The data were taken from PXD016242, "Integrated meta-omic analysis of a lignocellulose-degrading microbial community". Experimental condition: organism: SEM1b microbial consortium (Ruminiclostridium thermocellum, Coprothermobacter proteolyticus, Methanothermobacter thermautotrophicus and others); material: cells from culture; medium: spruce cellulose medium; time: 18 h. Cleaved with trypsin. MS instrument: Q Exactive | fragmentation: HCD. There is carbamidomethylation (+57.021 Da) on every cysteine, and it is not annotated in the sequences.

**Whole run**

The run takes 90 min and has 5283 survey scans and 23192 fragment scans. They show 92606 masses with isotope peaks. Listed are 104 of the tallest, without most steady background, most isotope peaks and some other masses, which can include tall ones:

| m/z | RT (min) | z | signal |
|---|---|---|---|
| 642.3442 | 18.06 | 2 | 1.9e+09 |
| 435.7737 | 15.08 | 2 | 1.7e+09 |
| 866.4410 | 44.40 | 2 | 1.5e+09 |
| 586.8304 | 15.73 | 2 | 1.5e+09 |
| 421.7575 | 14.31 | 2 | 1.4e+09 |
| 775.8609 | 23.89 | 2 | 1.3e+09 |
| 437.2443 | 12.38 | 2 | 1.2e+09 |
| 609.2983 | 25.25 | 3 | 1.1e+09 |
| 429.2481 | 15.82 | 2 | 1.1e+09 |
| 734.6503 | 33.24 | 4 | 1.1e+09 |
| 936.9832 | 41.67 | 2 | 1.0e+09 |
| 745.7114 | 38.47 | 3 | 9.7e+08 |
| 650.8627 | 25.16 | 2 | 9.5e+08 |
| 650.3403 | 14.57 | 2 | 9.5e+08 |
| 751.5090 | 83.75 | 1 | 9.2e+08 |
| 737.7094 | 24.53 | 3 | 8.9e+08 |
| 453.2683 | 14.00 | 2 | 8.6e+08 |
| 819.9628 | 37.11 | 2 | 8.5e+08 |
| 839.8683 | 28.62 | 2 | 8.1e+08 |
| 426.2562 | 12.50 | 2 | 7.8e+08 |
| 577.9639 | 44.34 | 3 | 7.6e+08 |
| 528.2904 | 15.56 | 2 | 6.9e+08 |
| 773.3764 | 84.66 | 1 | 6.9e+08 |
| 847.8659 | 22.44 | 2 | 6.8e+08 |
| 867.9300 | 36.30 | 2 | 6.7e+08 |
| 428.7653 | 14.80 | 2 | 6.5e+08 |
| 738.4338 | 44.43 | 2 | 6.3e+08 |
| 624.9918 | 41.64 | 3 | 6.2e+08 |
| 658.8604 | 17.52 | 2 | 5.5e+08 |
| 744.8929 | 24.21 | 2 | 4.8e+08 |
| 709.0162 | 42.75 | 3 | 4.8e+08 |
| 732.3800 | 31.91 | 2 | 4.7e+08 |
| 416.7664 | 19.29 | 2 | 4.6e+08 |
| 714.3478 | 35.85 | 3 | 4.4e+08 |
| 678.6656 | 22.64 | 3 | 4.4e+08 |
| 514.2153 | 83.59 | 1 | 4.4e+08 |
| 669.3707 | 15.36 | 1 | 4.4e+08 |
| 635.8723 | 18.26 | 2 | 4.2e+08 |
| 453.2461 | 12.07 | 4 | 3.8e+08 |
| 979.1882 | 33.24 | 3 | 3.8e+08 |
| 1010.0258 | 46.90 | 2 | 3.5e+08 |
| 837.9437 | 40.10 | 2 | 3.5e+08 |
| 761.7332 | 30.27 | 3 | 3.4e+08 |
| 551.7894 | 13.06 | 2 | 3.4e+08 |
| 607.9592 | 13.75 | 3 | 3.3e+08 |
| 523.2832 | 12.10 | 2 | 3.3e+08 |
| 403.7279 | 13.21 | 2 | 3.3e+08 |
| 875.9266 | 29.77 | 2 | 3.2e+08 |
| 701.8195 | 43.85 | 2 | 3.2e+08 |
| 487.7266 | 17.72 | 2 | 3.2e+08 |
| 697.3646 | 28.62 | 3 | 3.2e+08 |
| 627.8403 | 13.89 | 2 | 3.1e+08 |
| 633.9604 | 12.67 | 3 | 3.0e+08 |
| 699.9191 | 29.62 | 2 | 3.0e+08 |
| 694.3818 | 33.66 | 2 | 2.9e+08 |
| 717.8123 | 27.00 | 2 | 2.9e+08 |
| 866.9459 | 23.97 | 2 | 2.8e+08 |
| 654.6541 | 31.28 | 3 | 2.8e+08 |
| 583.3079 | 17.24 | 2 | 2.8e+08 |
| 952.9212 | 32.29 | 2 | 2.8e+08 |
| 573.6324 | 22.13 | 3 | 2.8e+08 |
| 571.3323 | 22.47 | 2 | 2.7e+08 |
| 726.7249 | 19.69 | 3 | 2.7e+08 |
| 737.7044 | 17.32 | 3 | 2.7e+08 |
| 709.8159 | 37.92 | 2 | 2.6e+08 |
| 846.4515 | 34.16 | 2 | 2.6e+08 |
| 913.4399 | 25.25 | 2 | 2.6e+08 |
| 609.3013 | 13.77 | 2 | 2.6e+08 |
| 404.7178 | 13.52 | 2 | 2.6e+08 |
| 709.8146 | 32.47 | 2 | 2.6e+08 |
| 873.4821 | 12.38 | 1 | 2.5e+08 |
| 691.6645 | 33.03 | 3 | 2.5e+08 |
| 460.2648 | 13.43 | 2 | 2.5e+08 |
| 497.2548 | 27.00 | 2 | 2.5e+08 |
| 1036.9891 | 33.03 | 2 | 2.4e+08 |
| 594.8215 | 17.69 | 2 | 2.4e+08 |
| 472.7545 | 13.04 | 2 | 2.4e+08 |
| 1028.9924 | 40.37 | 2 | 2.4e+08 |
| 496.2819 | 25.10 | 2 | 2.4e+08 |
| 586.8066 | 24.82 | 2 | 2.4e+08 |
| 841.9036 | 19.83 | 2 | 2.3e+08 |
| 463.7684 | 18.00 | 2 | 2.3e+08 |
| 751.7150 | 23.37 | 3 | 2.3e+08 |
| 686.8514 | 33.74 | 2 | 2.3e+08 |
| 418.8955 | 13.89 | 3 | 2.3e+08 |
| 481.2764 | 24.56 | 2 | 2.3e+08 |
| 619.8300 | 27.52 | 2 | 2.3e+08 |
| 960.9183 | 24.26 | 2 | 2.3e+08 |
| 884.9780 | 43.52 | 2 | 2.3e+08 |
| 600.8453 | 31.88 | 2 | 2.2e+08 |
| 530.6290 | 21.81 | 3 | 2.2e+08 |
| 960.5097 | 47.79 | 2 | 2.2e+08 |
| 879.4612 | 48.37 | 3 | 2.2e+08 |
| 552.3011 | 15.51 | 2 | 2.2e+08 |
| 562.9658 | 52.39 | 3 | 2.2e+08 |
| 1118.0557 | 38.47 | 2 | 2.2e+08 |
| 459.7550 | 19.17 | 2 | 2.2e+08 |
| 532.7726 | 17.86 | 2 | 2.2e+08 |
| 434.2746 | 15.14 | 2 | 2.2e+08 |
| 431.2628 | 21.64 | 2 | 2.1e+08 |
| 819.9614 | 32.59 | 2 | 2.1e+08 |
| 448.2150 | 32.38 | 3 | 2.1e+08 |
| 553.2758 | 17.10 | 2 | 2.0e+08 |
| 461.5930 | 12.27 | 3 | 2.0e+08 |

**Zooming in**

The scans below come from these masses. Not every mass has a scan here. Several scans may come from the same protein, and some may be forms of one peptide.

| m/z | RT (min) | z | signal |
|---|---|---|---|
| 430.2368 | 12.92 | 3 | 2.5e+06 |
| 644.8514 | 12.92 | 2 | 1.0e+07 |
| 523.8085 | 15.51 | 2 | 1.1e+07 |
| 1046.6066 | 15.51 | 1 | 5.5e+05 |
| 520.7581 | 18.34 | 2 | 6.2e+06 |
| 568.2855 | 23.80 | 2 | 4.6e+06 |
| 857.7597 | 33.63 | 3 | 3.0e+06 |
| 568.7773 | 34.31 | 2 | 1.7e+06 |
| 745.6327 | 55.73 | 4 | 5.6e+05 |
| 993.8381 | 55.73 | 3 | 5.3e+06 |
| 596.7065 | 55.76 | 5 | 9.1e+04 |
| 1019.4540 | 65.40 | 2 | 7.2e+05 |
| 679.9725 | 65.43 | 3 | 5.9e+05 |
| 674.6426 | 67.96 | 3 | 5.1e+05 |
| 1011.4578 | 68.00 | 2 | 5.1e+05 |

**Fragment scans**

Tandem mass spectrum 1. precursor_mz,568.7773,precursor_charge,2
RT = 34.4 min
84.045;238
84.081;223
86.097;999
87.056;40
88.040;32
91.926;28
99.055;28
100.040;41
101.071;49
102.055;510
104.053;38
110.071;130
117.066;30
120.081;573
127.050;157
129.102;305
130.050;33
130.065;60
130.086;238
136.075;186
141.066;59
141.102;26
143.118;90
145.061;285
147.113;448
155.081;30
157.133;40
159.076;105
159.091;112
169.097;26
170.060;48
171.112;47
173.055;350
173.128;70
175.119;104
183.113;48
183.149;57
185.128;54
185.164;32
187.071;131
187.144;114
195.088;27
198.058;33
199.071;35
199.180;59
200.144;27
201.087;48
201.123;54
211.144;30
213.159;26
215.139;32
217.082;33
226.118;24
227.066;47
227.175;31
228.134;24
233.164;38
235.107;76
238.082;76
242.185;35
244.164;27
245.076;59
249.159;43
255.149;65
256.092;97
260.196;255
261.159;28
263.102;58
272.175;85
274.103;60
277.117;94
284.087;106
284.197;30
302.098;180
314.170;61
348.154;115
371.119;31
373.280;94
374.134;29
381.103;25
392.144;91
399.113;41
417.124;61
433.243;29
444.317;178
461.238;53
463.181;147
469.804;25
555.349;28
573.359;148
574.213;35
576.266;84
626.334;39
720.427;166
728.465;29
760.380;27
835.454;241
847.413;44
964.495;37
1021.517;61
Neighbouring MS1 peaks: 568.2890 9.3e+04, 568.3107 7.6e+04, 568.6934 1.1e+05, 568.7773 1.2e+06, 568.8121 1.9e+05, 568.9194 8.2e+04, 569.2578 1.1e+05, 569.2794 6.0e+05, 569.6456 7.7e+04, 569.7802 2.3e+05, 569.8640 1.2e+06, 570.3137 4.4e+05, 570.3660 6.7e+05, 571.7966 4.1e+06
Peaks accounted for:
| m/z | ion |
|---|---|
| 147.113 | y1 |
| 260.196 | y2 |
| 373.280 | y3 |
| 444.317 | y4 |
| 573.359 | y5 |
| 720.427 | y6 |
| 835.454 | y7 |
| 964.495 | y8 |
| 1021.517 | y9 |
| 173.055 | b2 |
| 302.098 | b3 |
| 417.124 | b4 |
| 129.102 | y1-H2O |
| 130.086 | y1-NH3 |
| 242.185 | y2-H2O |
| 555.349 | y5-H2O |
| 284.087 | b3-H2O |
| 399.113 | b4-H2O |
| 88.040 | a1 |
| 145.061 | a2 |
| 274.103 | a3 |
| 157.133 | internal AL-CO |
| 159.076 | internal GE-CO |
| 185.128 | internal AL |
| 187.071 | internal GE |
| 199.180 | internal LI-CO |
| 201.087 | internal EA |
| 217.082 | internal ED-CO |
| 227.066 | internal ED-H2O |
| 227.175 | internal LI |
| 235.107 | internal DF-CO |
| 245.076 | internal ED |
| 263.102 | internal DF |
| 277.117 | internal FE |
| 314.170 | internal EAL |
| 348.154 | internal FEA |
| 374.134 | internal EDF-H2O |
| 392.144 | internal EDF |
| 461.238 | internal FEAL |
| 463.181 | internal DFEA |
| 84.045 | imm. E-H2O |
| 84.081 | imm. K-NH3 |
| 86.097 | imm. L/I |
| 102.055 | imm. E |
| 120.081 | imm. F |
Best candidate: N(deam)GEDFEALIK - 99%

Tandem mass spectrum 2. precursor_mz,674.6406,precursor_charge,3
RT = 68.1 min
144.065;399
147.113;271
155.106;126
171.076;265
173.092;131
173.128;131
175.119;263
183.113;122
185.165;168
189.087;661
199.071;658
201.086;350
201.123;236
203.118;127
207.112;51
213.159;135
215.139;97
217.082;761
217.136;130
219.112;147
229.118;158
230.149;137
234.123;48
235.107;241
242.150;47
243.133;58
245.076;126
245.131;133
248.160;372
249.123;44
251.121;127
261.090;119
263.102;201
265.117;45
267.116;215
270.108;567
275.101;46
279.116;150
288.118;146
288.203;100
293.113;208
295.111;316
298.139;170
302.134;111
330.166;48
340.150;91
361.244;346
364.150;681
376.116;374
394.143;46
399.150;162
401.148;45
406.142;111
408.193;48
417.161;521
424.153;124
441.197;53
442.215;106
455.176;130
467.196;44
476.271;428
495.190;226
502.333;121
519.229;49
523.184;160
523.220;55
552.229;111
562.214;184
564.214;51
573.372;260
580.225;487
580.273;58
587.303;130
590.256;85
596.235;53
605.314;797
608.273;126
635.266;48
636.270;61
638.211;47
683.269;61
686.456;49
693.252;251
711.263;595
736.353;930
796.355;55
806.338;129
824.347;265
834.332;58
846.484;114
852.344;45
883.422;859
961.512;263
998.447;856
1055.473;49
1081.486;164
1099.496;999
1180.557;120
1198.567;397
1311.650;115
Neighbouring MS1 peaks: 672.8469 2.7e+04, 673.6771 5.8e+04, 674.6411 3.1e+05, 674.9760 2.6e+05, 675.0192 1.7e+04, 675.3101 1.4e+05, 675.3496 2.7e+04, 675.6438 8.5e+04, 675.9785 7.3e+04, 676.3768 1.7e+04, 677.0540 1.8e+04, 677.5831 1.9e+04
Peaks accounted for:
| m/z | ion |
|---|---|
| 147.113 | y1 |
| 248.160 | y2 |
| 361.244 | y3 |
| 476.271 | y4 |
| 605.314 | y5 |
| 736.353 | y6 |
| 883.422 | y7 |
| 442.215 | y7++ |
| 998.447 | y8 |
| 1099.496 | y9 |
| 1198.567 | y10 |
| 1311.650 | y11 |
| 217.082 | b2 |
| 288.118 | b3 |
| 417.161 | b4 |
| 580.225 | b5 |
| 711.263 | b6 |
| 824.347 | b7 |
| 230.149 | y2-H2O |
| 587.303 | y5-H2O |
| 1081.486 | y9-H2O |
| 1180.557 | y10-H2O |
| 199.071 | b2-H2O |
| 270.108 | b3-H2O |
| 399.150 | b4-H2O |
| 562.214 | b5-H2O |
| 693.252 | b6-H2O |
| 806.338 | b7-H2O |
| 189.087 | a2 |
| 552.229 | a5 |
| 683.269 | a6 |
| 796.355 | a7 |
| 173.092 | internal TA |
| 173.128 | internal VT-CO |
| 183.113 | internal VT-H2O |
| 185.165 | internal IV-CO |
| 201.086 | internal AE |
| 201.123 | internal VT |
| 213.159 | internal IV |
| 215.139 | internal LT |
| 217.136 | internal MI-CO |
| 229.118 | internal DL |
| 235.107 | internal DF-CO |
| 245.076 | internal ED |
| 245.131 | internal MI |
| 251.121 | internal FM-CO |
| 261.090 | internal ME |
| 263.102 | internal DF |
| 265.117 | internal EY-CO |
| 267.116 | internal YM-CO |
| 275.101 | internal EY-H2O |
| 279.116 | internal FM |
| 293.113 | internal EY |
| 295.111 | internal YM |
| 302.134 | internal TAE |
| 330.166 | internal DLT |
| 364.150 | internal AEY |
| 376.116 | internal MED |
| 394.143 | internal DFM |
| 406.142 | internal EYM-H2O |
| 408.193 | internal YMI |
| 424.153 | internal EYM |
| 495.190 | internal AEYM |
| 523.184 | internal DFME |
Best candidate: DTAEYMIVTDFMEDLTK - 99%

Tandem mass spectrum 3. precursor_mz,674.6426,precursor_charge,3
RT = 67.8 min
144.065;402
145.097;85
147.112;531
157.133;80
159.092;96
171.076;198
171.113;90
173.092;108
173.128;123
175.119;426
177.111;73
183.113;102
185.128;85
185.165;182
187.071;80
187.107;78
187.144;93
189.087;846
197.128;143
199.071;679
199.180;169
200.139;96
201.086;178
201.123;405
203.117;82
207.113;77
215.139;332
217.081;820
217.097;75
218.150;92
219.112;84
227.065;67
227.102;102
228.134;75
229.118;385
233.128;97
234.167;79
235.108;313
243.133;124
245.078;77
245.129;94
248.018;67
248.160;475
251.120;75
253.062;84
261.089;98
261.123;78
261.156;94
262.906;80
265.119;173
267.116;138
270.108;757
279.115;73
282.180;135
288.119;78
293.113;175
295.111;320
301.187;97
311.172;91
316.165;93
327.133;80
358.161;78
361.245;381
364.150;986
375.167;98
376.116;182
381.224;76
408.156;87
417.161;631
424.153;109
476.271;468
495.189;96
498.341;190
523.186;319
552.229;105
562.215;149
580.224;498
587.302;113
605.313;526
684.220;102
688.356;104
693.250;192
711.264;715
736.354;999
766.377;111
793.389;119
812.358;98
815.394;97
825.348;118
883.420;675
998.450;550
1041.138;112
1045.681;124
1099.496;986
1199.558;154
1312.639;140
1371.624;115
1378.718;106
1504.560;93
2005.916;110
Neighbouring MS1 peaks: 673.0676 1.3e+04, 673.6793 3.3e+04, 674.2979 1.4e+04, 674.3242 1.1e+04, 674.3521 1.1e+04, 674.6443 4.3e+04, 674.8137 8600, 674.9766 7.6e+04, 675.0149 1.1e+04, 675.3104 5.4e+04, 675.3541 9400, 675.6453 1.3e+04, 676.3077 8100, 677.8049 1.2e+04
The same precursor as scan 2 and at about the same time. Shared peaks include that scan's y2, y3, y4, y5, y6, y7, y8 and y9.
Peaks accounted for:
| m/z | ion |
|---|---|
| 147.112 | y1 |
| 248.160 | y2 |
| 361.245 | y3 |
| 476.271 | y4 |
| 605.313 | y5 |
| 736.354 | y6 |
| 883.420 | y7 |
| 998.450 | y8 |
| 1099.496 | y9 |
| 217.081 | b2 |
| 288.119 | b3 |
| 417.161 | b4 |
| 580.224 | b5 |
| 711.264 | b6 |
| 587.302 | y5-H2O |
| 199.071 | b2-H2O |
| 270.108 | b3-H2O |
| 562.215 | b5-H2O |
| 693.250 | b6-H2O |
| 189.087 | a2 |
| 552.229 | a5 |
| 145.097 | internal TA-CO |
| 173.092 | internal TA |
| 173.128 | internal VT-CO |
| 183.113 | internal VT-H2O |
| 187.144 | internal LT-CO |
| 197.128 | internal LT-H2O |
| 201.086 | internal AE |
| 201.123 | internal VT |
| 215.139 | internal LT |
| 227.065 | internal ED-H2O |
| 229.118 | internal DL |
| 245.078 | internal ED |
| 245.129 | internal MI |
| 251.120 | internal FM-CO |
| 261.089 | internal ME |
| 265.119 | internal EY-CO |
| 267.116 | internal YM-CO |
| 279.115 | internal FM |
| 293.113 | internal EY |
| 295.111 | internal YM |
| 358.161 | internal EDL |
| 364.150 | internal AEY |
| 376.116 | internal MED |
| 408.156 | internal FME |
| 424.153 | internal EYM |
| 495.189 | internal AEYM |
| 523.186 | internal DFME |
Best candidate: DTAEYMIVTDFMEDLTK - 99%

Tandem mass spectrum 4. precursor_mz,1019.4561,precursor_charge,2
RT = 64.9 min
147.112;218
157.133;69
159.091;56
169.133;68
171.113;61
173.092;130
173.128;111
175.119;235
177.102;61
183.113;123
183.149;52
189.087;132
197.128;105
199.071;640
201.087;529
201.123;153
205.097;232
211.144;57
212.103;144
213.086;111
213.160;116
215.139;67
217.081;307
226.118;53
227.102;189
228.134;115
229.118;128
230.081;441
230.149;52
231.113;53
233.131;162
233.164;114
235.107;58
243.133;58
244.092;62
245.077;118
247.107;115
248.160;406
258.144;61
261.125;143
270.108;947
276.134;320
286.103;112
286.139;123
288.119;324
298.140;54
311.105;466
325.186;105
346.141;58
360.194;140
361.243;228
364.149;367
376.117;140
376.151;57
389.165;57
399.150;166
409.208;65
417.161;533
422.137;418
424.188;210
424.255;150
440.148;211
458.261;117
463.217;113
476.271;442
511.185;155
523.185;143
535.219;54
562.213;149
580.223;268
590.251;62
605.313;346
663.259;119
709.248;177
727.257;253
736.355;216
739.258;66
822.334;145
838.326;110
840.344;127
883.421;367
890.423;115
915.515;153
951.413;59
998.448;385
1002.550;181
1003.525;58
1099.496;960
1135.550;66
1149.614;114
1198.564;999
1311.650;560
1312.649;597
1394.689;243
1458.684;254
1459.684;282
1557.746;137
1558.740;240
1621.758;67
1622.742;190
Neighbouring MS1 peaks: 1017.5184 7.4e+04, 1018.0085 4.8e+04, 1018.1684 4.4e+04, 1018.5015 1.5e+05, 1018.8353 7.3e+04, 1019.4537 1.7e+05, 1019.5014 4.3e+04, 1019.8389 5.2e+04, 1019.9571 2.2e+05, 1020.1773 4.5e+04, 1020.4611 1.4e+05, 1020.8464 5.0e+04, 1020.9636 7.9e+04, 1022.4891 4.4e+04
Compared with scan 3, this peptide measures about 15.99 Da heavier. Shared peaks include that scan's y2, y3, y4, y5, y6, y7, y8 and y9. Moved by the same mass: scan 3's b6 to 727.257.
Peaks accounted for:
| m/z | ion |
|---|---|
| 147.112 | y1 |
| 248.160 | y2 |
| 361.243 | y3 |
| 476.271 | y4 |
| 605.313 | y5 |
| 736.355 | y6 |
| 883.421 | y7 |
| 998.448 | y8 |
| 1099.496 | y9 |
| 1198.564 | y10 |
| 1311.650 | y11 |
| 1458.684 | y12 |
| 1621.758 | y13 |
| 217.081 | b2 |
| 288.119 | b3 |
| 417.161 | b4 |
| 580.223 | b5 |
| 727.257 | b6 |
| 840.344 | b7 |
| 230.149 | y2-H2O |
| 458.261 | y4-H2O |
| 1394.689 | y12-CH4SO |
| 1557.746 | y13-CH4SO |
| 199.071 | b2-H2O |
| 270.108 | b3-H2O |
| 399.150 | b4-H2O |
| 562.213 | b5-H2O |
| 663.259 | b6-CH4SO |
| 709.248 | b6-H2O |
| 822.334 | b7-H2O |
| 189.087 | a2 |
| 389.165 | a4 |
| 173.092 | internal TA |
| 173.128 | internal VT-CO |
| 183.113 | internal VT-H2O |
| 197.128 | internal LT-H2O |
| 201.087 | internal AE |
| 201.123 | internal VT |
| 213.160 | internal IV |
| 215.139 | internal LT |
| 229.118 | internal DL |
| 233.131 | internal M(ox)I-CO |
| 245.077 | internal ED |
| 261.125 | internal M(ox)I |
| 311.105 | internal YM(ox) |
| 346.141 | internal AEY-H2O |
| 360.194 | internal M(ox)IV |
| 364.149 | internal AEY |
| 376.117 | internal MED |
| 422.137 | internal EYM(ox)-H2O |
| 424.188 | internal YM(ox)I |
| 440.148 | internal EYM(ox) |
| 463.217 | internal VTDF |
| 511.185 | internal AEYM(ox) |
| 523.185 | internal DFME |
| 1312.649 | y11 isotope |
| 1459.684 | y12 isotope |
| 1558.740 | y13-CH4SO isotope |
Best candidate: DTAEYM(ox)IVTDFMEDLTK - 99%

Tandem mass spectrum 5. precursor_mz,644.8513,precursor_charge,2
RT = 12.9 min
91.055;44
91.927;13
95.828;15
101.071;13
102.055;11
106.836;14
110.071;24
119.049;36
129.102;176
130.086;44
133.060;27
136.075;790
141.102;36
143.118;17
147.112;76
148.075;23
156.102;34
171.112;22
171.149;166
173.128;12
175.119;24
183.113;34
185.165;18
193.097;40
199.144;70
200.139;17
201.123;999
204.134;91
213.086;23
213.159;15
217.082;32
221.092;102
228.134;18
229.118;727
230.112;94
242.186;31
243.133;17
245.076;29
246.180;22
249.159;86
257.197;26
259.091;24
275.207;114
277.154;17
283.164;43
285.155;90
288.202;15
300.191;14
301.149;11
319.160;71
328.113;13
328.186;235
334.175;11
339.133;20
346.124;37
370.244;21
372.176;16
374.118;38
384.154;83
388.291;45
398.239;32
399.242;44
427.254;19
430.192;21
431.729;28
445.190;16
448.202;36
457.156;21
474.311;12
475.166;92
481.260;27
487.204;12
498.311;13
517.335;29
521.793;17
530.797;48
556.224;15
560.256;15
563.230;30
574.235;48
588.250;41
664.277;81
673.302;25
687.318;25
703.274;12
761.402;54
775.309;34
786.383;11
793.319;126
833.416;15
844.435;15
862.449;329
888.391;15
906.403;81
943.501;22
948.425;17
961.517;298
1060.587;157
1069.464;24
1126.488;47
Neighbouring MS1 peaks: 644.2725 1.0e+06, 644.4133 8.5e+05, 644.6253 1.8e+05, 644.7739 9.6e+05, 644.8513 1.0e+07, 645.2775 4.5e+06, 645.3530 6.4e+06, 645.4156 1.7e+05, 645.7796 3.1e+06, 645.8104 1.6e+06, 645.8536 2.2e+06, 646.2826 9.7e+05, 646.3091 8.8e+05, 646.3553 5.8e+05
Peaks accounted for:
| m/z | ion |
|---|---|
| 147.112 | y1 |
| 275.207 | y2 |
| 388.291 | y3 |
| 517.335 | y4 |
| 761.402 | y6 |
| 862.449 | y7 |
| 431.729 | y7++ |
| 961.517 | y8 |
| 481.260 | y8++ |
| 1060.587 | y9 |
| 530.797 | y9++ |
| 229.118 | b2 |
| 328.186 | b3 |
| 427.254 | b4 |
| 129.102 | y1-H2O |
| 130.086 | y1-NH3 |
| 257.197 | y2-H2O |
| 844.435 | y7-H2O |
| 943.501 | y8-H2O |
| 521.793 | y9-H2O++ |
| 201.123 | a2 |
| 300.191 | a3 |
| 171.149 | internal VV-CO |
| 185.165 | internal IV-CO |
| 199.144 | internal VV |
| 213.159 | internal IV |
| 217.082 | internal TD |
| 242.186 | internal IK |
| 243.133 | internal EI |
| 245.076 | internal DE |
| 259.091 | internal EE |
| 328.113 | internal TDE-H2O |
| 346.124 | internal TDE |
| 372.176 | internal EEI |
| 374.118 | internal DEE |
| 445.190 | internal VTDE |
| 475.166 | internal TDEE |
| 487.204 | internal DEEI |
| 102.055 | imm. E |
Best candidate: DIVVTDEEIKK - 99%

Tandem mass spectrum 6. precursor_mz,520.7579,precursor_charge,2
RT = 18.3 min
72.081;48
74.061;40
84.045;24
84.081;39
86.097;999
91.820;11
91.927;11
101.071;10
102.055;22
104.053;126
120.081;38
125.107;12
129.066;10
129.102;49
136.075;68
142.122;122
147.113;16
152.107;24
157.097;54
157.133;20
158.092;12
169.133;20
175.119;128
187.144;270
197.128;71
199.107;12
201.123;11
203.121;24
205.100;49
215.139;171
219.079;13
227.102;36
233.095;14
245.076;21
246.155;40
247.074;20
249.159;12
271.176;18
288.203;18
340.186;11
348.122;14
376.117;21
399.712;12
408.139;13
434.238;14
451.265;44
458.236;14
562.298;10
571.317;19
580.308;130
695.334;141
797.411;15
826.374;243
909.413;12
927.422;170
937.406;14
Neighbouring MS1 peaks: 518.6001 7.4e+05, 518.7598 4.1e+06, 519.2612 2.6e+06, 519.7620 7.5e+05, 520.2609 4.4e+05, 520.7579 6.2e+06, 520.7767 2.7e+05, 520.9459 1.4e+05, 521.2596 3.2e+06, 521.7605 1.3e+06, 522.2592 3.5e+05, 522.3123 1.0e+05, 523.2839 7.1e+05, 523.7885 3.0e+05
Peaks accounted for:
| m/z | ion |
|---|---|
| 175.119 | y1 |
| 288.203 | y2 |
| 451.265 | y3 |
| 580.308 | y4 |
| 695.334 | y5 |
| 826.374 | y6 |
| 927.422 | y7 |
| 215.139 | b2 |
| 158.092 | y1-NH3 |
| 271.176 | y2-NH3 |
| 434.238 | y3-NH3 |
| 562.298 | y4-H2O |
| 909.413 | y7-H2O |
| 197.128 | b2-H2O |
| 187.144 | a2 |
| 205.100 | internal TM-CO |
| 219.079 | internal MD-CO |
| 233.095 | internal TM |
| 245.076 | internal DE |
| 247.074 | internal MD |
| 348.122 | internal TMD |
| 376.117 | internal MDE |
| 408.139 | internal DEY |
| 74.061 | imm. T |
| 84.045 | imm. E-H2O |
| 86.097 | imm. L/I |
| 102.055 | imm. E |
| 104.053 | imm. M |
| 136.075 | imm. Y |
Best candidate: ITMDEYIR - 99%

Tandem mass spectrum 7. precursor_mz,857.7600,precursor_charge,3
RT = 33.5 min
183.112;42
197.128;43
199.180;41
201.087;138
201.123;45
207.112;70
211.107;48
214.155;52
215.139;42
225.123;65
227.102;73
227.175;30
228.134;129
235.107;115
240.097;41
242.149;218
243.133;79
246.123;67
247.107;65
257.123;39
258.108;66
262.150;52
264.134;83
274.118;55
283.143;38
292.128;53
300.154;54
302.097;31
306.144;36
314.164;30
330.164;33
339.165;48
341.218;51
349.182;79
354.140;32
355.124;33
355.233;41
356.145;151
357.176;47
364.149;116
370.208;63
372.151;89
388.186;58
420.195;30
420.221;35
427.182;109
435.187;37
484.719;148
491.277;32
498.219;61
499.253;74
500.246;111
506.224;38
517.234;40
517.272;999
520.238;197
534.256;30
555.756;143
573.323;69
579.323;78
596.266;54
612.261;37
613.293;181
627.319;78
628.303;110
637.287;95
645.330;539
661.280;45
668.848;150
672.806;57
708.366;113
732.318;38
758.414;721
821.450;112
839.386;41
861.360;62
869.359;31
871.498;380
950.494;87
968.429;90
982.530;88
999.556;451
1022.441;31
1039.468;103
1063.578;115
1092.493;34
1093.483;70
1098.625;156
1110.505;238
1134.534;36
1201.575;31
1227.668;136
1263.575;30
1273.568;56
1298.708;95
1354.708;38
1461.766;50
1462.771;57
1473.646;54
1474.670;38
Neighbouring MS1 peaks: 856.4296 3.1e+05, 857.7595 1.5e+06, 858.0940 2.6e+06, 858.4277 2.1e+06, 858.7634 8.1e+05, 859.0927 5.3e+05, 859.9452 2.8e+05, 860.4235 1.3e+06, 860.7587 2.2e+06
Peaks accounted for:
| m/z | ion |
|---|---|
| 262.150 | y2 |
| 349.182 | y3 |
| 420.221 | y4 |
| 517.272 | y5 |
| 645.330 | y6 |
| 758.414 | y7 |
| 871.498 | y8 |
| 999.556 | y9 |
| 1098.625 | y10 |
| 1227.668 | y11 |
| 1298.708 | y12 |
| 1461.766 | y13 |
| 242.149 | b2 |
| 370.208 | b3 |
| 499.253 | b4 |
| 613.293 | b5 |
| 839.386 | b7 |
| 968.429 | b8 |
| 1039.468 | b9 |
| 1110.505 | b10 |
| 1273.568 | b11 |
| 1473.646 | b13 |
| 500.246 | y5-NH3 |
| 627.319 | y6-H2O |
| 628.303 | y6-NH3 |
| 314.164 | y6-H2O++ |
| 982.530 | y9-NH3 |
| 491.277 | y9-H2O++ |
| 225.123 | b2-NH3 |
| 596.266 | b5-NH3 |
| 1022.441 | b9-NH3 |
| 1092.493 | b10-H2O |
| 1093.483 | b10-NH3 |
| 214.155 | a2 |
| 199.180 | internal LI-CO |
| 201.087 | internal EA |
| 207.112 | internal AY-CO |
| 227.102 | internal PE |
| 227.175 | internal LI |
| 228.134 | internal VQ |
| 235.107 | internal AY |
| 240.097 | internal QE-H2O |
| 257.123 | internal QQ |
| 258.108 | internal QE |
| 300.154 | internal AEV |
| 306.144 | internal AAY |
| 339.165 | internal EVQ-H2O |
| 341.218 | internal VQL |
| 354.140 | internal QEN-H2O |
| 355.233 | internal QLI |
| 356.145 | internal PEE |
| 357.176 | internal EVQ |
| 364.149 | internal YAE |
| 372.151 | internal QEN |
| 427.182 | internal PEEA |
| 435.187 | internal EAAY |
| 498.219 | internal PEEAA |
| 661.280 | internal PEEAAY |
| 1462.771 | y13 isotope |
Best candidate: IQQENPEEAAYAEVQLIQPASSR - 99%

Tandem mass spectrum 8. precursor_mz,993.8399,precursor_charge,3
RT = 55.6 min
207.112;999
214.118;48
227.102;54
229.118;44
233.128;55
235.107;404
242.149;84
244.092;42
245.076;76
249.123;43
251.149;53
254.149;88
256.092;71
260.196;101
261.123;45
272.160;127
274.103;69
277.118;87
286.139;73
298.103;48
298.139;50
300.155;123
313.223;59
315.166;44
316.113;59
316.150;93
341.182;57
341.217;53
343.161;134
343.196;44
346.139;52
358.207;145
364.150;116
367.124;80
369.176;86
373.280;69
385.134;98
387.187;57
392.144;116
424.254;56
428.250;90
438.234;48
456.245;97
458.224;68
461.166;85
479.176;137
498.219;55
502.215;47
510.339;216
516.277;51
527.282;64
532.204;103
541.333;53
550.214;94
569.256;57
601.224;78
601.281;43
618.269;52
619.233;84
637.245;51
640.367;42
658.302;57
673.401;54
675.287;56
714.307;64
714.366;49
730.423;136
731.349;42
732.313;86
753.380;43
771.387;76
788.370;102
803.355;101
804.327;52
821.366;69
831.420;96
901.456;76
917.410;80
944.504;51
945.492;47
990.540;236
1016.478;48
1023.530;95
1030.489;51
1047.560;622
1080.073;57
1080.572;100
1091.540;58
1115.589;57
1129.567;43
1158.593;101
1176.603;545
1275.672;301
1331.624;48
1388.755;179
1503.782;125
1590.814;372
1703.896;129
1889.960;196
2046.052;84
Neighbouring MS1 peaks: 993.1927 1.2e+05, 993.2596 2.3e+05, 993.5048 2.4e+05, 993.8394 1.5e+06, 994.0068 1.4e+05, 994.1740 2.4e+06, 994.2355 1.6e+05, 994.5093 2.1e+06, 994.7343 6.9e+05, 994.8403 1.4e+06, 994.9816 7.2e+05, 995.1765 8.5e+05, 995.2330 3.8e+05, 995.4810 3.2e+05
Peaks accounted for:
| m/z | ion |
|---|---|
| 260.196 | y2 |
| 373.280 | y3 |
| 510.339 | y4 |
| 673.401 | y5 |
| 730.423 | y6 |
| 990.540 | y8 |
| 1047.560 | y9 |
| 1176.603 | y10 |
| 1275.672 | y11 |
| 1388.755 | y12 |
| 1503.782 | y13 |
| 1590.814 | y14 |
| 1703.896 | y15 |
| 1889.960 | y17 |
| 945.492 | y17++ |
| 2046.052 | y19 |
| 1023.530 | y19++ |
| 1080.073 | y20++ |
| 1115.589 | y21++ |
| 235.107 | b2 |
| 364.150 | b3 |
| 479.176 | b4 |
| 550.214 | b5 |
| 637.245 | b6 |
| 821.366 | b8 |
| 1158.593 | y10-H2O |
| 346.139 | b3-H2O |
| 461.166 | b4-H2O |
| 532.204 | b5-H2O |
| 619.233 | b6-H2O |
| 732.313 | b7-H2O |
| 803.355 | b8-H2O |
| 207.112 | a2 |
| 214.118 | internal GVG |
| 229.118 | internal DL |
| 233.128 | internal PY-CO |
| 242.149 | internal ALG |
| 245.076 | internal ED |
| 249.123 | internal FE-CO |
| 251.149 | internal HI |
| 254.149 | internal ASL-H2O |
| 256.092 | internal DAS-H2O |
| 261.123 | internal PY |
| 272.160 | internal ASL |
| 274.103 | internal DAS |
| 277.118 | internal FE |
| 286.139 | internal VGE |
| 298.103 | internal EDA-H2O |
| 298.139 | internal ISD-H2O |
| 300.155 | internal GEI |
| 316.113 | internal EDA |
| 316.150 | internal ISD |
| 341.217 | internal ALGV |
| 343.161 | internal GVGE |
| 343.196 | internal ASLA |
| 387.187 | internal DASL |
| 392.144 | internal FED |
| 618.269 | internal PYGYH |
| 731.349 | internal PYGYHI |
| 1080.572 | y20++ isotope |
Best candidate: SFEDASLALGVGEISDLVEGPYGYHIIK - 99%

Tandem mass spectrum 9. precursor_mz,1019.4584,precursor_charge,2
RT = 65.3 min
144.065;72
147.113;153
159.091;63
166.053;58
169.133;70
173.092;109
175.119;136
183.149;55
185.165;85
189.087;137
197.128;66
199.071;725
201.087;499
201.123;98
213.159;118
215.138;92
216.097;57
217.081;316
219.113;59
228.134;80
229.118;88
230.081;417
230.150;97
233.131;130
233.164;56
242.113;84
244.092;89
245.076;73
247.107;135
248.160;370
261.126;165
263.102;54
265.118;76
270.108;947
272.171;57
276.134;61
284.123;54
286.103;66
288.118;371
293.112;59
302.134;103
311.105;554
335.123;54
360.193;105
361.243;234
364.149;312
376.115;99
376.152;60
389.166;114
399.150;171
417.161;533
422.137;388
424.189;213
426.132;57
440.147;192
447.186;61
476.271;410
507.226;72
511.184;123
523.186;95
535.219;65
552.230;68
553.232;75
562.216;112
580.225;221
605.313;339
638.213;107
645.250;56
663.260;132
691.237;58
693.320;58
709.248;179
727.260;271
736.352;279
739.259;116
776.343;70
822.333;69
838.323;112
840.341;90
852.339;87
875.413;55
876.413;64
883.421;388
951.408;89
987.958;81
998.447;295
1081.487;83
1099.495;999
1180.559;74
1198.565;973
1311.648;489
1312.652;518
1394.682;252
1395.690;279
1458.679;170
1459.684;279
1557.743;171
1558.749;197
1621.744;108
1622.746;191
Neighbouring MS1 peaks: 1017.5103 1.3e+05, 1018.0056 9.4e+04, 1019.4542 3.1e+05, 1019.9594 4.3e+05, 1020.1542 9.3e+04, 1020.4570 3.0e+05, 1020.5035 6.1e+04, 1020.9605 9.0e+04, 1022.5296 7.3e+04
The same precursor as scan 4 and at about the same time. The peaks in common include that scan's y6, y7, y8, y9, y10, y11, y12 and y13.
Peaks accounted for:
| m/z | ion |
|---|---|
| 147.113 | y1 |
| 248.160 | y2 |
| 361.243 | y3 |
| 476.271 | y4 |
| 605.313 | y5 |
| 736.352 | y6 |
| 883.421 | y7 |
| 998.447 | y8 |
| 1099.495 | y9 |
| 1198.565 | y10 |
| 1311.648 | y11 |
| 1458.679 | y12 |
| 1621.744 | y13 |
| 217.081 | b2 |
| 288.118 | b3 |
| 417.161 | b4 |
| 580.225 | b5 |
| 727.260 | b6 |
| 840.341 | b7 |
| 230.150 | y2-H2O |
| 1081.487 | y9-H2O |
| 1180.559 | y10-H2O |
| 1394.682 | y12-CH4SO |
| 1557.743 | y13-CH4SO |
| 199.071 | b2-H2O |
| 270.108 | b3-H2O |
| 399.150 | b4-H2O |
| 562.216 | b5-H2O |
| 663.260 | b6-CH4SO |
| 709.248 | b6-H2O |
| 776.343 | b7-CH4SO |
| 822.333 | b7-H2O |
| 875.413 | b8-CH4SO |
| 189.087 | a2 |
| 389.166 | a4 |
| 552.230 | a5 |
| 173.092 | internal TA |
| 185.165 | internal IV-CO |
| 197.128 | internal LT-H2O |
| 201.087 | internal AE |
| 201.123 | internal VT |
| 213.159 | internal IV |
| 215.138 | internal LT |
| 229.118 | internal DL |
| 233.131 | internal M(ox)I-CO |
| 245.076 | internal ED |
| 261.126 | internal M(ox)I |
| 263.102 | internal DF |
| 265.118 | internal EY-CO |
| 284.123 | internal TAE-H2O |
| 293.112 | internal EY |
| 302.134 | internal TAE |
| 311.105 | internal YM(ox) |
| 360.193 | internal M(ox)IV |
| 364.149 | internal AEY |
| 376.115 | internal MED |
| 422.137 | internal EYM(ox)-H2O |
| 424.189 | internal YM(ox)I |
| 440.147 | internal EYM(ox) |
| 511.184 | internal AEYM(ox) |
| 523.186 | internal DFME |
| 553.232 | internal EYM(ox)I |
| 1312.652 | y11 isotope |
| 1395.690 | y12-CH4SO isotope |
| 1459.684 | y12 isotope |
| 1558.749 | y13-CH4SO isotope |
| 1622.746 | y13 isotope |
Best candidate: DTAEYM(ox)IVTDFMEDLTK - 99%

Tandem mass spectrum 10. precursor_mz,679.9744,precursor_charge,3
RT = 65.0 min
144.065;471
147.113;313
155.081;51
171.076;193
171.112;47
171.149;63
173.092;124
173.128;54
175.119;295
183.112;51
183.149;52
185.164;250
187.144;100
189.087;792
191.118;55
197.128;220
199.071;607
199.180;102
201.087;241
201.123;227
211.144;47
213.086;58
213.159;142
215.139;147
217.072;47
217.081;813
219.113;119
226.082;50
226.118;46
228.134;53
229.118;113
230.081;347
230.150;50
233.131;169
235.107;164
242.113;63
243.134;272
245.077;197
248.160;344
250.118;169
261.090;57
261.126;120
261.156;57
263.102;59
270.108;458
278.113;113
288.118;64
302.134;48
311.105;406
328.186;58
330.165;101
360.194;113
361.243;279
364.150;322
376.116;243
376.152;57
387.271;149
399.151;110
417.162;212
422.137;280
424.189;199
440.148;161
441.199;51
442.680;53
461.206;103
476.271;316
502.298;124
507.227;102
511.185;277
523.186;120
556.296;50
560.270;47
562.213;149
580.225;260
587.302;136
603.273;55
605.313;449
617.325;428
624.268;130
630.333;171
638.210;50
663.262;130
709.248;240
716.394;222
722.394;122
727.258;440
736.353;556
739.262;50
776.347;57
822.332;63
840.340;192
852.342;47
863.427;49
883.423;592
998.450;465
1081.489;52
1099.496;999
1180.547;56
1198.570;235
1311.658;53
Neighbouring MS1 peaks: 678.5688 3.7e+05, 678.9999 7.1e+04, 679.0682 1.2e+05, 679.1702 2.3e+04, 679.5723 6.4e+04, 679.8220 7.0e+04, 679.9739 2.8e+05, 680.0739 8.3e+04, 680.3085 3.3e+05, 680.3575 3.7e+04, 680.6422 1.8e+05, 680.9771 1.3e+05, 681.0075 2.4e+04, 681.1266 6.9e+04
The same neutral mass as scan 9, at another charge and at about the same time. Recurring here: scan 9's y4, y5, y6, y7, y8, y9, y10 and y11.
Peaks accounted for:
| m/z | ion |
|---|---|
| 147.113 | y1 |
| 248.160 | y2 |
| 361.243 | y3 |
| 476.271 | y4 |
| 605.313 | y5 |
| 736.353 | y6 |
| 883.423 | y7 |
| 998.450 | y8 |
| 1099.496 | y9 |
| 1198.570 | y10 |
| 1311.658 | y11 |
| 217.081 | b2 |
| 288.118 | b3 |
| 417.162 | b4 |
| 580.225 | b5 |
| 727.258 | b6 |
| 840.340 | b7 |
| 230.150 | y2-H2O |
| 587.302 | y5-H2O |
| 1081.489 | y9-H2O |
| 1180.547 | y10-H2O |
| 199.071 | b2-H2O |
| 270.108 | b3-H2O |
| 399.151 | b4-H2O |
| 562.213 | b5-H2O |
| 663.262 | b6-CH4SO |
| 709.248 | b6-H2O |
| 776.347 | b7-CH4SO |
| 822.332 | b7-H2O |
| 189.087 | a2 |
| 155.081 | internal TA-H2O |
| 173.092 | internal TA |
| 173.128 | internal VT-CO |
| 183.112 | internal VT-H2O |
| 185.164 | internal IV-CO |
| 187.144 | internal LT-CO |
| 197.128 | internal LT-H2O |
| 201.087 | internal AE |
| 201.123 | internal VT |
| 213.159 | internal IV |
| 215.139 | internal LT |
| 229.118 | internal DL |
| 233.131 | internal M(ox)I-CO |
| 235.107 | internal DF-CO |
| 245.077 | internal ED |
| 261.090 | internal ME |
| 261.126 | internal M(ox)I |
| 263.102 | internal DF |
| 302.134 | internal TAE |
| 311.105 | internal YM(ox) |
| 330.165 | internal DLT |
| 360.194 | internal M(ox)IV |
| 364.150 | internal AEY |
| 376.116 | internal MED |
| 422.137 | internal EYM(ox)-H2O |
| 424.189 | internal YM(ox)I |
| 440.148 | internal EYM(ox) |
| 511.185 | internal AEYM(ox) |
| 523.186 | internal DFME |
Best candidate: DTAEYM(ox)IVTDFMEDLTK - 99%

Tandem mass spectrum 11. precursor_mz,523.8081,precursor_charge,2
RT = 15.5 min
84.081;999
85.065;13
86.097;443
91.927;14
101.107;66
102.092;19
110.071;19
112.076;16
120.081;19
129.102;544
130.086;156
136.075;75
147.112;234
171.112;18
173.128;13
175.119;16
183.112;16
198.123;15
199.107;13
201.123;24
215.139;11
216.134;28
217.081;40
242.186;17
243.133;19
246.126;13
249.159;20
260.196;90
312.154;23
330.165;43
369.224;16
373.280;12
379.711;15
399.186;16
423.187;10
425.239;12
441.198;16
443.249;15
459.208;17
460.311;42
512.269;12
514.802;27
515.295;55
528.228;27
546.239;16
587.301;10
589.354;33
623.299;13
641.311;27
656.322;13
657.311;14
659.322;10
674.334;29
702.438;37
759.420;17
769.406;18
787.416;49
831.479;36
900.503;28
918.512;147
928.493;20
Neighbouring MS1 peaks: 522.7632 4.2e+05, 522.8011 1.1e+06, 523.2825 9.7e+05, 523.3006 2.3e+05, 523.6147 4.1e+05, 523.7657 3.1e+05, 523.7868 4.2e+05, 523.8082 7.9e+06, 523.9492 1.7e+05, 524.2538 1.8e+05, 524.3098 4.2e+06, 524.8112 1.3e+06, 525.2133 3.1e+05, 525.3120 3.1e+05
Peaks accounted for:
| m/z | ion |
|---|---|
| 147.112 | y1 |
| 260.196 | y2 |
| 373.280 | y3 |
| 460.311 | y4 |
| 589.354 | y5 |
| 702.438 | y6 |
| 831.479 | y7 |
| 918.512 | y8 |
| 216.134 | b2 |
| 587.301 | b5 |
| 674.334 | b6 |
| 787.416 | b7 |
| 900.503 | b8 |
| 129.102 | y1-H2O |
| 130.086 | y1-NH3 |
| 242.186 | y2-H2O |
| 198.123 | b2-H2O |
| 199.107 | b2-NH3 |
| 656.322 | b6-H2O |
| 657.311 | b6-NH3 |
| 769.406 | b7-H2O |
| 101.107 | a1 |
| 759.420 | a7 |
| 514.802 | parent-H2O++ |
| 515.295 | parent-NH3++ |
| 173.128 | internal SL-CO |
| 183.112 | internal SL-H2O |
| 201.123 | internal SL |
| 215.139 | internal EI-CO |
| 217.081 | internal SE |
| 243.133 | internal EI |
| 312.154 | internal SEI-H2O |
| 330.165 | internal SEI |
| 443.249 | internal IESL |
| 459.208 | internal SEIE |
| 84.081 | imm. K-NH3 |
| 86.097 | imm. L/I |
Best candidate: KSEIESLLK - 99%

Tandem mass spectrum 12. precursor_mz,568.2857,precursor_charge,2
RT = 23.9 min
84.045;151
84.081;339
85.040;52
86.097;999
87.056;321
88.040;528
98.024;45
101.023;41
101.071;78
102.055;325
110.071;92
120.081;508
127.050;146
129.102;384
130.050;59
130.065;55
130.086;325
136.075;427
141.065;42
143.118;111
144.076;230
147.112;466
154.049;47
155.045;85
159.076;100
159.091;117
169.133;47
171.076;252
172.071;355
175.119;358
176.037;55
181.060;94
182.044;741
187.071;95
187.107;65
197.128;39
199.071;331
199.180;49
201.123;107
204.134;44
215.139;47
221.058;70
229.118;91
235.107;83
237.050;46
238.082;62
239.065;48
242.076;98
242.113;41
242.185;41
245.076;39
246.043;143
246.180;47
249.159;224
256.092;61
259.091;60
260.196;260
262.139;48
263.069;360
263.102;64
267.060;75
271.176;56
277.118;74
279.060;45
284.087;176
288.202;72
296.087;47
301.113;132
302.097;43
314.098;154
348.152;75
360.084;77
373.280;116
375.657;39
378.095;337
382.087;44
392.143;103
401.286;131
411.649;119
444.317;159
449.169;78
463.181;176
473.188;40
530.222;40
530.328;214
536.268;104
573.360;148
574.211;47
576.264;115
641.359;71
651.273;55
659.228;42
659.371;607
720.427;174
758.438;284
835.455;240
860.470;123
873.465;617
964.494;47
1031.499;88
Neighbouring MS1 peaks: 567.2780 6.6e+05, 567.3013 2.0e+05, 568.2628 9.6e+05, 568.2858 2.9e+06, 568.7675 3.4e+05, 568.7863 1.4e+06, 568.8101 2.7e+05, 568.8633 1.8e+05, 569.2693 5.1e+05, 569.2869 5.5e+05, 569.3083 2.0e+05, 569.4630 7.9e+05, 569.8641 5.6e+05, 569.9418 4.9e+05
Relative to scan 1, the neutral mass is about 0.98 Da lighter. The peaks in common include scan 1's y1, y2, y3, y4, y5, y6, y7 and y8. Shifted by that mass: that scan's b2 to 172.071, b3 to 301.113.
Peaks accounted for:
| m/z | ion |
|---|---|
| 147.112 | y1 |
| 260.196 | y2 |
| 373.280 | y3 |
| 444.317 | y4 |
| 573.360 | y5 |
| 720.427 | y6 |
| 835.455 | y7 |
| 964.494 | y8 |
| 172.071 | b2 |
| 301.113 | b3 |
| 129.102 | y1-H2O |
| 130.086 | y1-NH3 |
| 242.185 | y2-H2O |
| 155.045 | b2-NH3 |
| 284.087 | b3-NH3 |
| 87.056 | a1 |
| 144.076 | a2 |
| 302.097 | internal GED |
| 348.152 | internal FEA |
| 392.143 | internal EDF |
| 449.169 | internal GEDF |
| 463.181 | internal DFEA |
| 84.045 | imm. E-H2O |
| 84.081 | imm. K-NH3 |
| 86.097 | imm. L/I |
| 88.040 | imm. D |
| 102.055 | imm. E |
| 120.081 | imm. F |
Best candidate: NGEDFEALIK - 99%
Probable co-eluting peptide: DM(ox)DVEELLR (2+), giving y1 175.119, b2 263.069, y2 288.202, b3 378.095, y3 401.286, y4 530.328, y5 659.371, y6 758.438, y7 873.465

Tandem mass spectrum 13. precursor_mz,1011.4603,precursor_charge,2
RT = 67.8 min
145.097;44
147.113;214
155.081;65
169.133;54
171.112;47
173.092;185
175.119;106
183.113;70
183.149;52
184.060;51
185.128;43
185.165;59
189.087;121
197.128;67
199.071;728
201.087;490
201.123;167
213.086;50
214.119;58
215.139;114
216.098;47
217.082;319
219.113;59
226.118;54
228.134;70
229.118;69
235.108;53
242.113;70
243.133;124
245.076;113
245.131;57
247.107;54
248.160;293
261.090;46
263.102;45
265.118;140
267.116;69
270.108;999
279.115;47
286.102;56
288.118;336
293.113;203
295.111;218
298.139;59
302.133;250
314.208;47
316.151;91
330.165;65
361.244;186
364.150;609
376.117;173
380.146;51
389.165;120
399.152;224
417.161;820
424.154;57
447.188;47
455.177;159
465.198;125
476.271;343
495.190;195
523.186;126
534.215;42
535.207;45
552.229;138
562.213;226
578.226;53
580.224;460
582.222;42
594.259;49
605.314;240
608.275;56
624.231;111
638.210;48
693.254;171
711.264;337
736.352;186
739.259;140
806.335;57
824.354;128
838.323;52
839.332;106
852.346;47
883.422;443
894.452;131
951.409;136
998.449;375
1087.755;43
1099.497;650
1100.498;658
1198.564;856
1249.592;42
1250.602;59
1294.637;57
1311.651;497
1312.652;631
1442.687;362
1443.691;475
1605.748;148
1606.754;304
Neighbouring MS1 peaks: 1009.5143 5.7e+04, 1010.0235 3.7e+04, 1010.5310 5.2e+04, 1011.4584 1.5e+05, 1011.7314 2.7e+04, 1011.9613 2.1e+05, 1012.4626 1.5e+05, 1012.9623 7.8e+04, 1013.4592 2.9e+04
The same neutral mass as scan 3, in a different charge state and at about the same time. Shared peaks include scan 3's y2, y3, y4, y5, y6, y7, y8 and y9.
Peaks accounted for:
| m/z | ion |
|---|---|
| 147.113 | y1 |
| 248.160 | y2 |
| 361.244 | y3 |
| 476.271 | y4 |
| 605.314 | y5 |
| 736.352 | y6 |
| 883.422 | y7 |
| 998.449 | y8 |
| 1099.497 | y9 |
| 1198.564 | y10 |
| 1311.651 | y11 |
| 1442.687 | y12 |
| 1605.748 | y13 |
| 217.082 | b2 |
| 288.118 | b3 |
| 417.161 | b4 |
| 580.224 | b5 |
| 711.264 | b6 |
| 824.354 | b7 |
| 199.071 | b2-H2O |
| 270.108 | b3-H2O |
| 399.152 | b4-H2O |
| 562.213 | b5-H2O |
| 693.254 | b6-H2O |
| 806.335 | b7-H2O |
| 189.087 | a2 |
| 389.165 | a4 |
| 552.229 | a5 |
| 145.097 | internal TA-CO |
| 155.081 | internal TA-H2O |
| 173.092 | internal TA |
| 183.113 | internal VT-H2O |
| 197.128 | internal LT-H2O |
| 201.087 | internal AE |
| 201.123 | internal VT |
| 215.139 | internal LT |
| 229.118 | internal DL |
| 235.108 | internal DF-CO |
| 245.076 | internal ED |
| 245.131 | internal MI |
| 261.090 | internal ME |
| 263.102 | internal DF |
| 265.118 | internal EY-CO |
| 267.116 | internal YM-CO |
| 279.115 | internal FM |
| 293.113 | internal EY |
| 295.111 | internal YM |
| 298.139 | internal VTD-H2O |
| 302.133 | internal TAE |
| 314.208 | internal IVT |
| 316.151 | internal VTD |
| 330.165 | internal DLT |
| 364.150 | internal AEY |
| 376.117 | internal MED |
| 424.154 | internal EYM |
| 465.198 | internal TAEY |
| 495.190 | internal AEYM |
| 523.186 | internal DFME |
| 1100.498 | y9 isotope |
| 1312.652 | y11 isotope |
| 1443.691 | y12 isotope |
Best candidate: DTAEYMIVTDFMEDLTK - 99%

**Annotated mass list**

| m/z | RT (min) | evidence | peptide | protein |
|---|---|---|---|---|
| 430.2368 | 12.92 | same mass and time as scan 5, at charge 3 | DIVVTDEEIKK | PpiC-type peptidyl-prolyl cis-trans isomerase (A3DCW2) |
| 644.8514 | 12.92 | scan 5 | DIVVTDEEIKK | PpiC-type peptidyl-prolyl cis-trans isomerase (A3DCW2) |
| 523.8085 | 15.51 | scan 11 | KSEIESLLK | PpiC-type peptidyl-prolyl cis-trans isomerase (A3DCW2) |
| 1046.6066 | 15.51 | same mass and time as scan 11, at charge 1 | KSEIESLLK | PpiC-type peptidyl-prolyl cis-trans isomerase (A3DCW2) |
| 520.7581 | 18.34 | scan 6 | ITMDEYIR | PpiC-type peptidyl-prolyl cis-trans isomerase (A3DCW2) |
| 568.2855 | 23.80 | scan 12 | NGEDFEALIK | PpiC-type peptidyl-prolyl cis-trans isomerase (A3DCW2) |
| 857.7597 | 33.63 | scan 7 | IQQENPEEAAYAEVQLIQPASSR | PpiC-type peptidyl-prolyl cis-trans isomerase (A3DCW2) |
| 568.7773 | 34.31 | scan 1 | N(deam)GEDFEALIK | PpiC-type peptidyl-prolyl cis-trans isomerase (A3DCW2) |
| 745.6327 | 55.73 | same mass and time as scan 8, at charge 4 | SFEDASLALGVGEISDLVEGPYGYHIIK | PpiC-type peptidyl-prolyl cis-trans isomerase (A3DCW2) |
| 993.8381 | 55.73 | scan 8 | SFEDASLALGVGEISDLVEGPYGYHIIK | PpiC-type peptidyl-prolyl cis-trans isomerase (A3DCW2) |
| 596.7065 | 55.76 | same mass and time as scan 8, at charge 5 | SFEDASLALGVGEISDLVEGPYGYHIIK | PpiC-type peptidyl-prolyl cis-trans isomerase (A3DCW2) |
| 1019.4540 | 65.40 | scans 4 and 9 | DTAEYM(ox)IVTDFMEDLTK | PpiC-type peptidyl-prolyl cis-trans isomerase (A3DCW2) |
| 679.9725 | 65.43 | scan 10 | DTAEYM(ox)IVTDFMEDLTK | PpiC-type peptidyl-prolyl cis-trans isomerase (A3DCW2) |
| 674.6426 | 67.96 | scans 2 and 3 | DTAEYMIVTDFMEDLTK | PpiC-type peptidyl-prolyl cis-trans isomerase (A3DCW2) |
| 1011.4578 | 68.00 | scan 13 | DTAEYMIVTDFMEDLTK | PpiC-type peptidyl-prolyl cis-trans isomerase (A3DCW2) |

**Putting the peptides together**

- Scans 1, 2, 3, 4, 5, 6, 7, 8, 9, 10, 11, 12 and 13: 7 peptides of PpiC-type peptidyl-prolyl cis-trans isomerase (Cthe_0555, A3DCW2, Acetivibrio thermocellus). These scans cover residues 180-215, 223-245, 297-306, 334-361 and 377-385 of its 413 residues.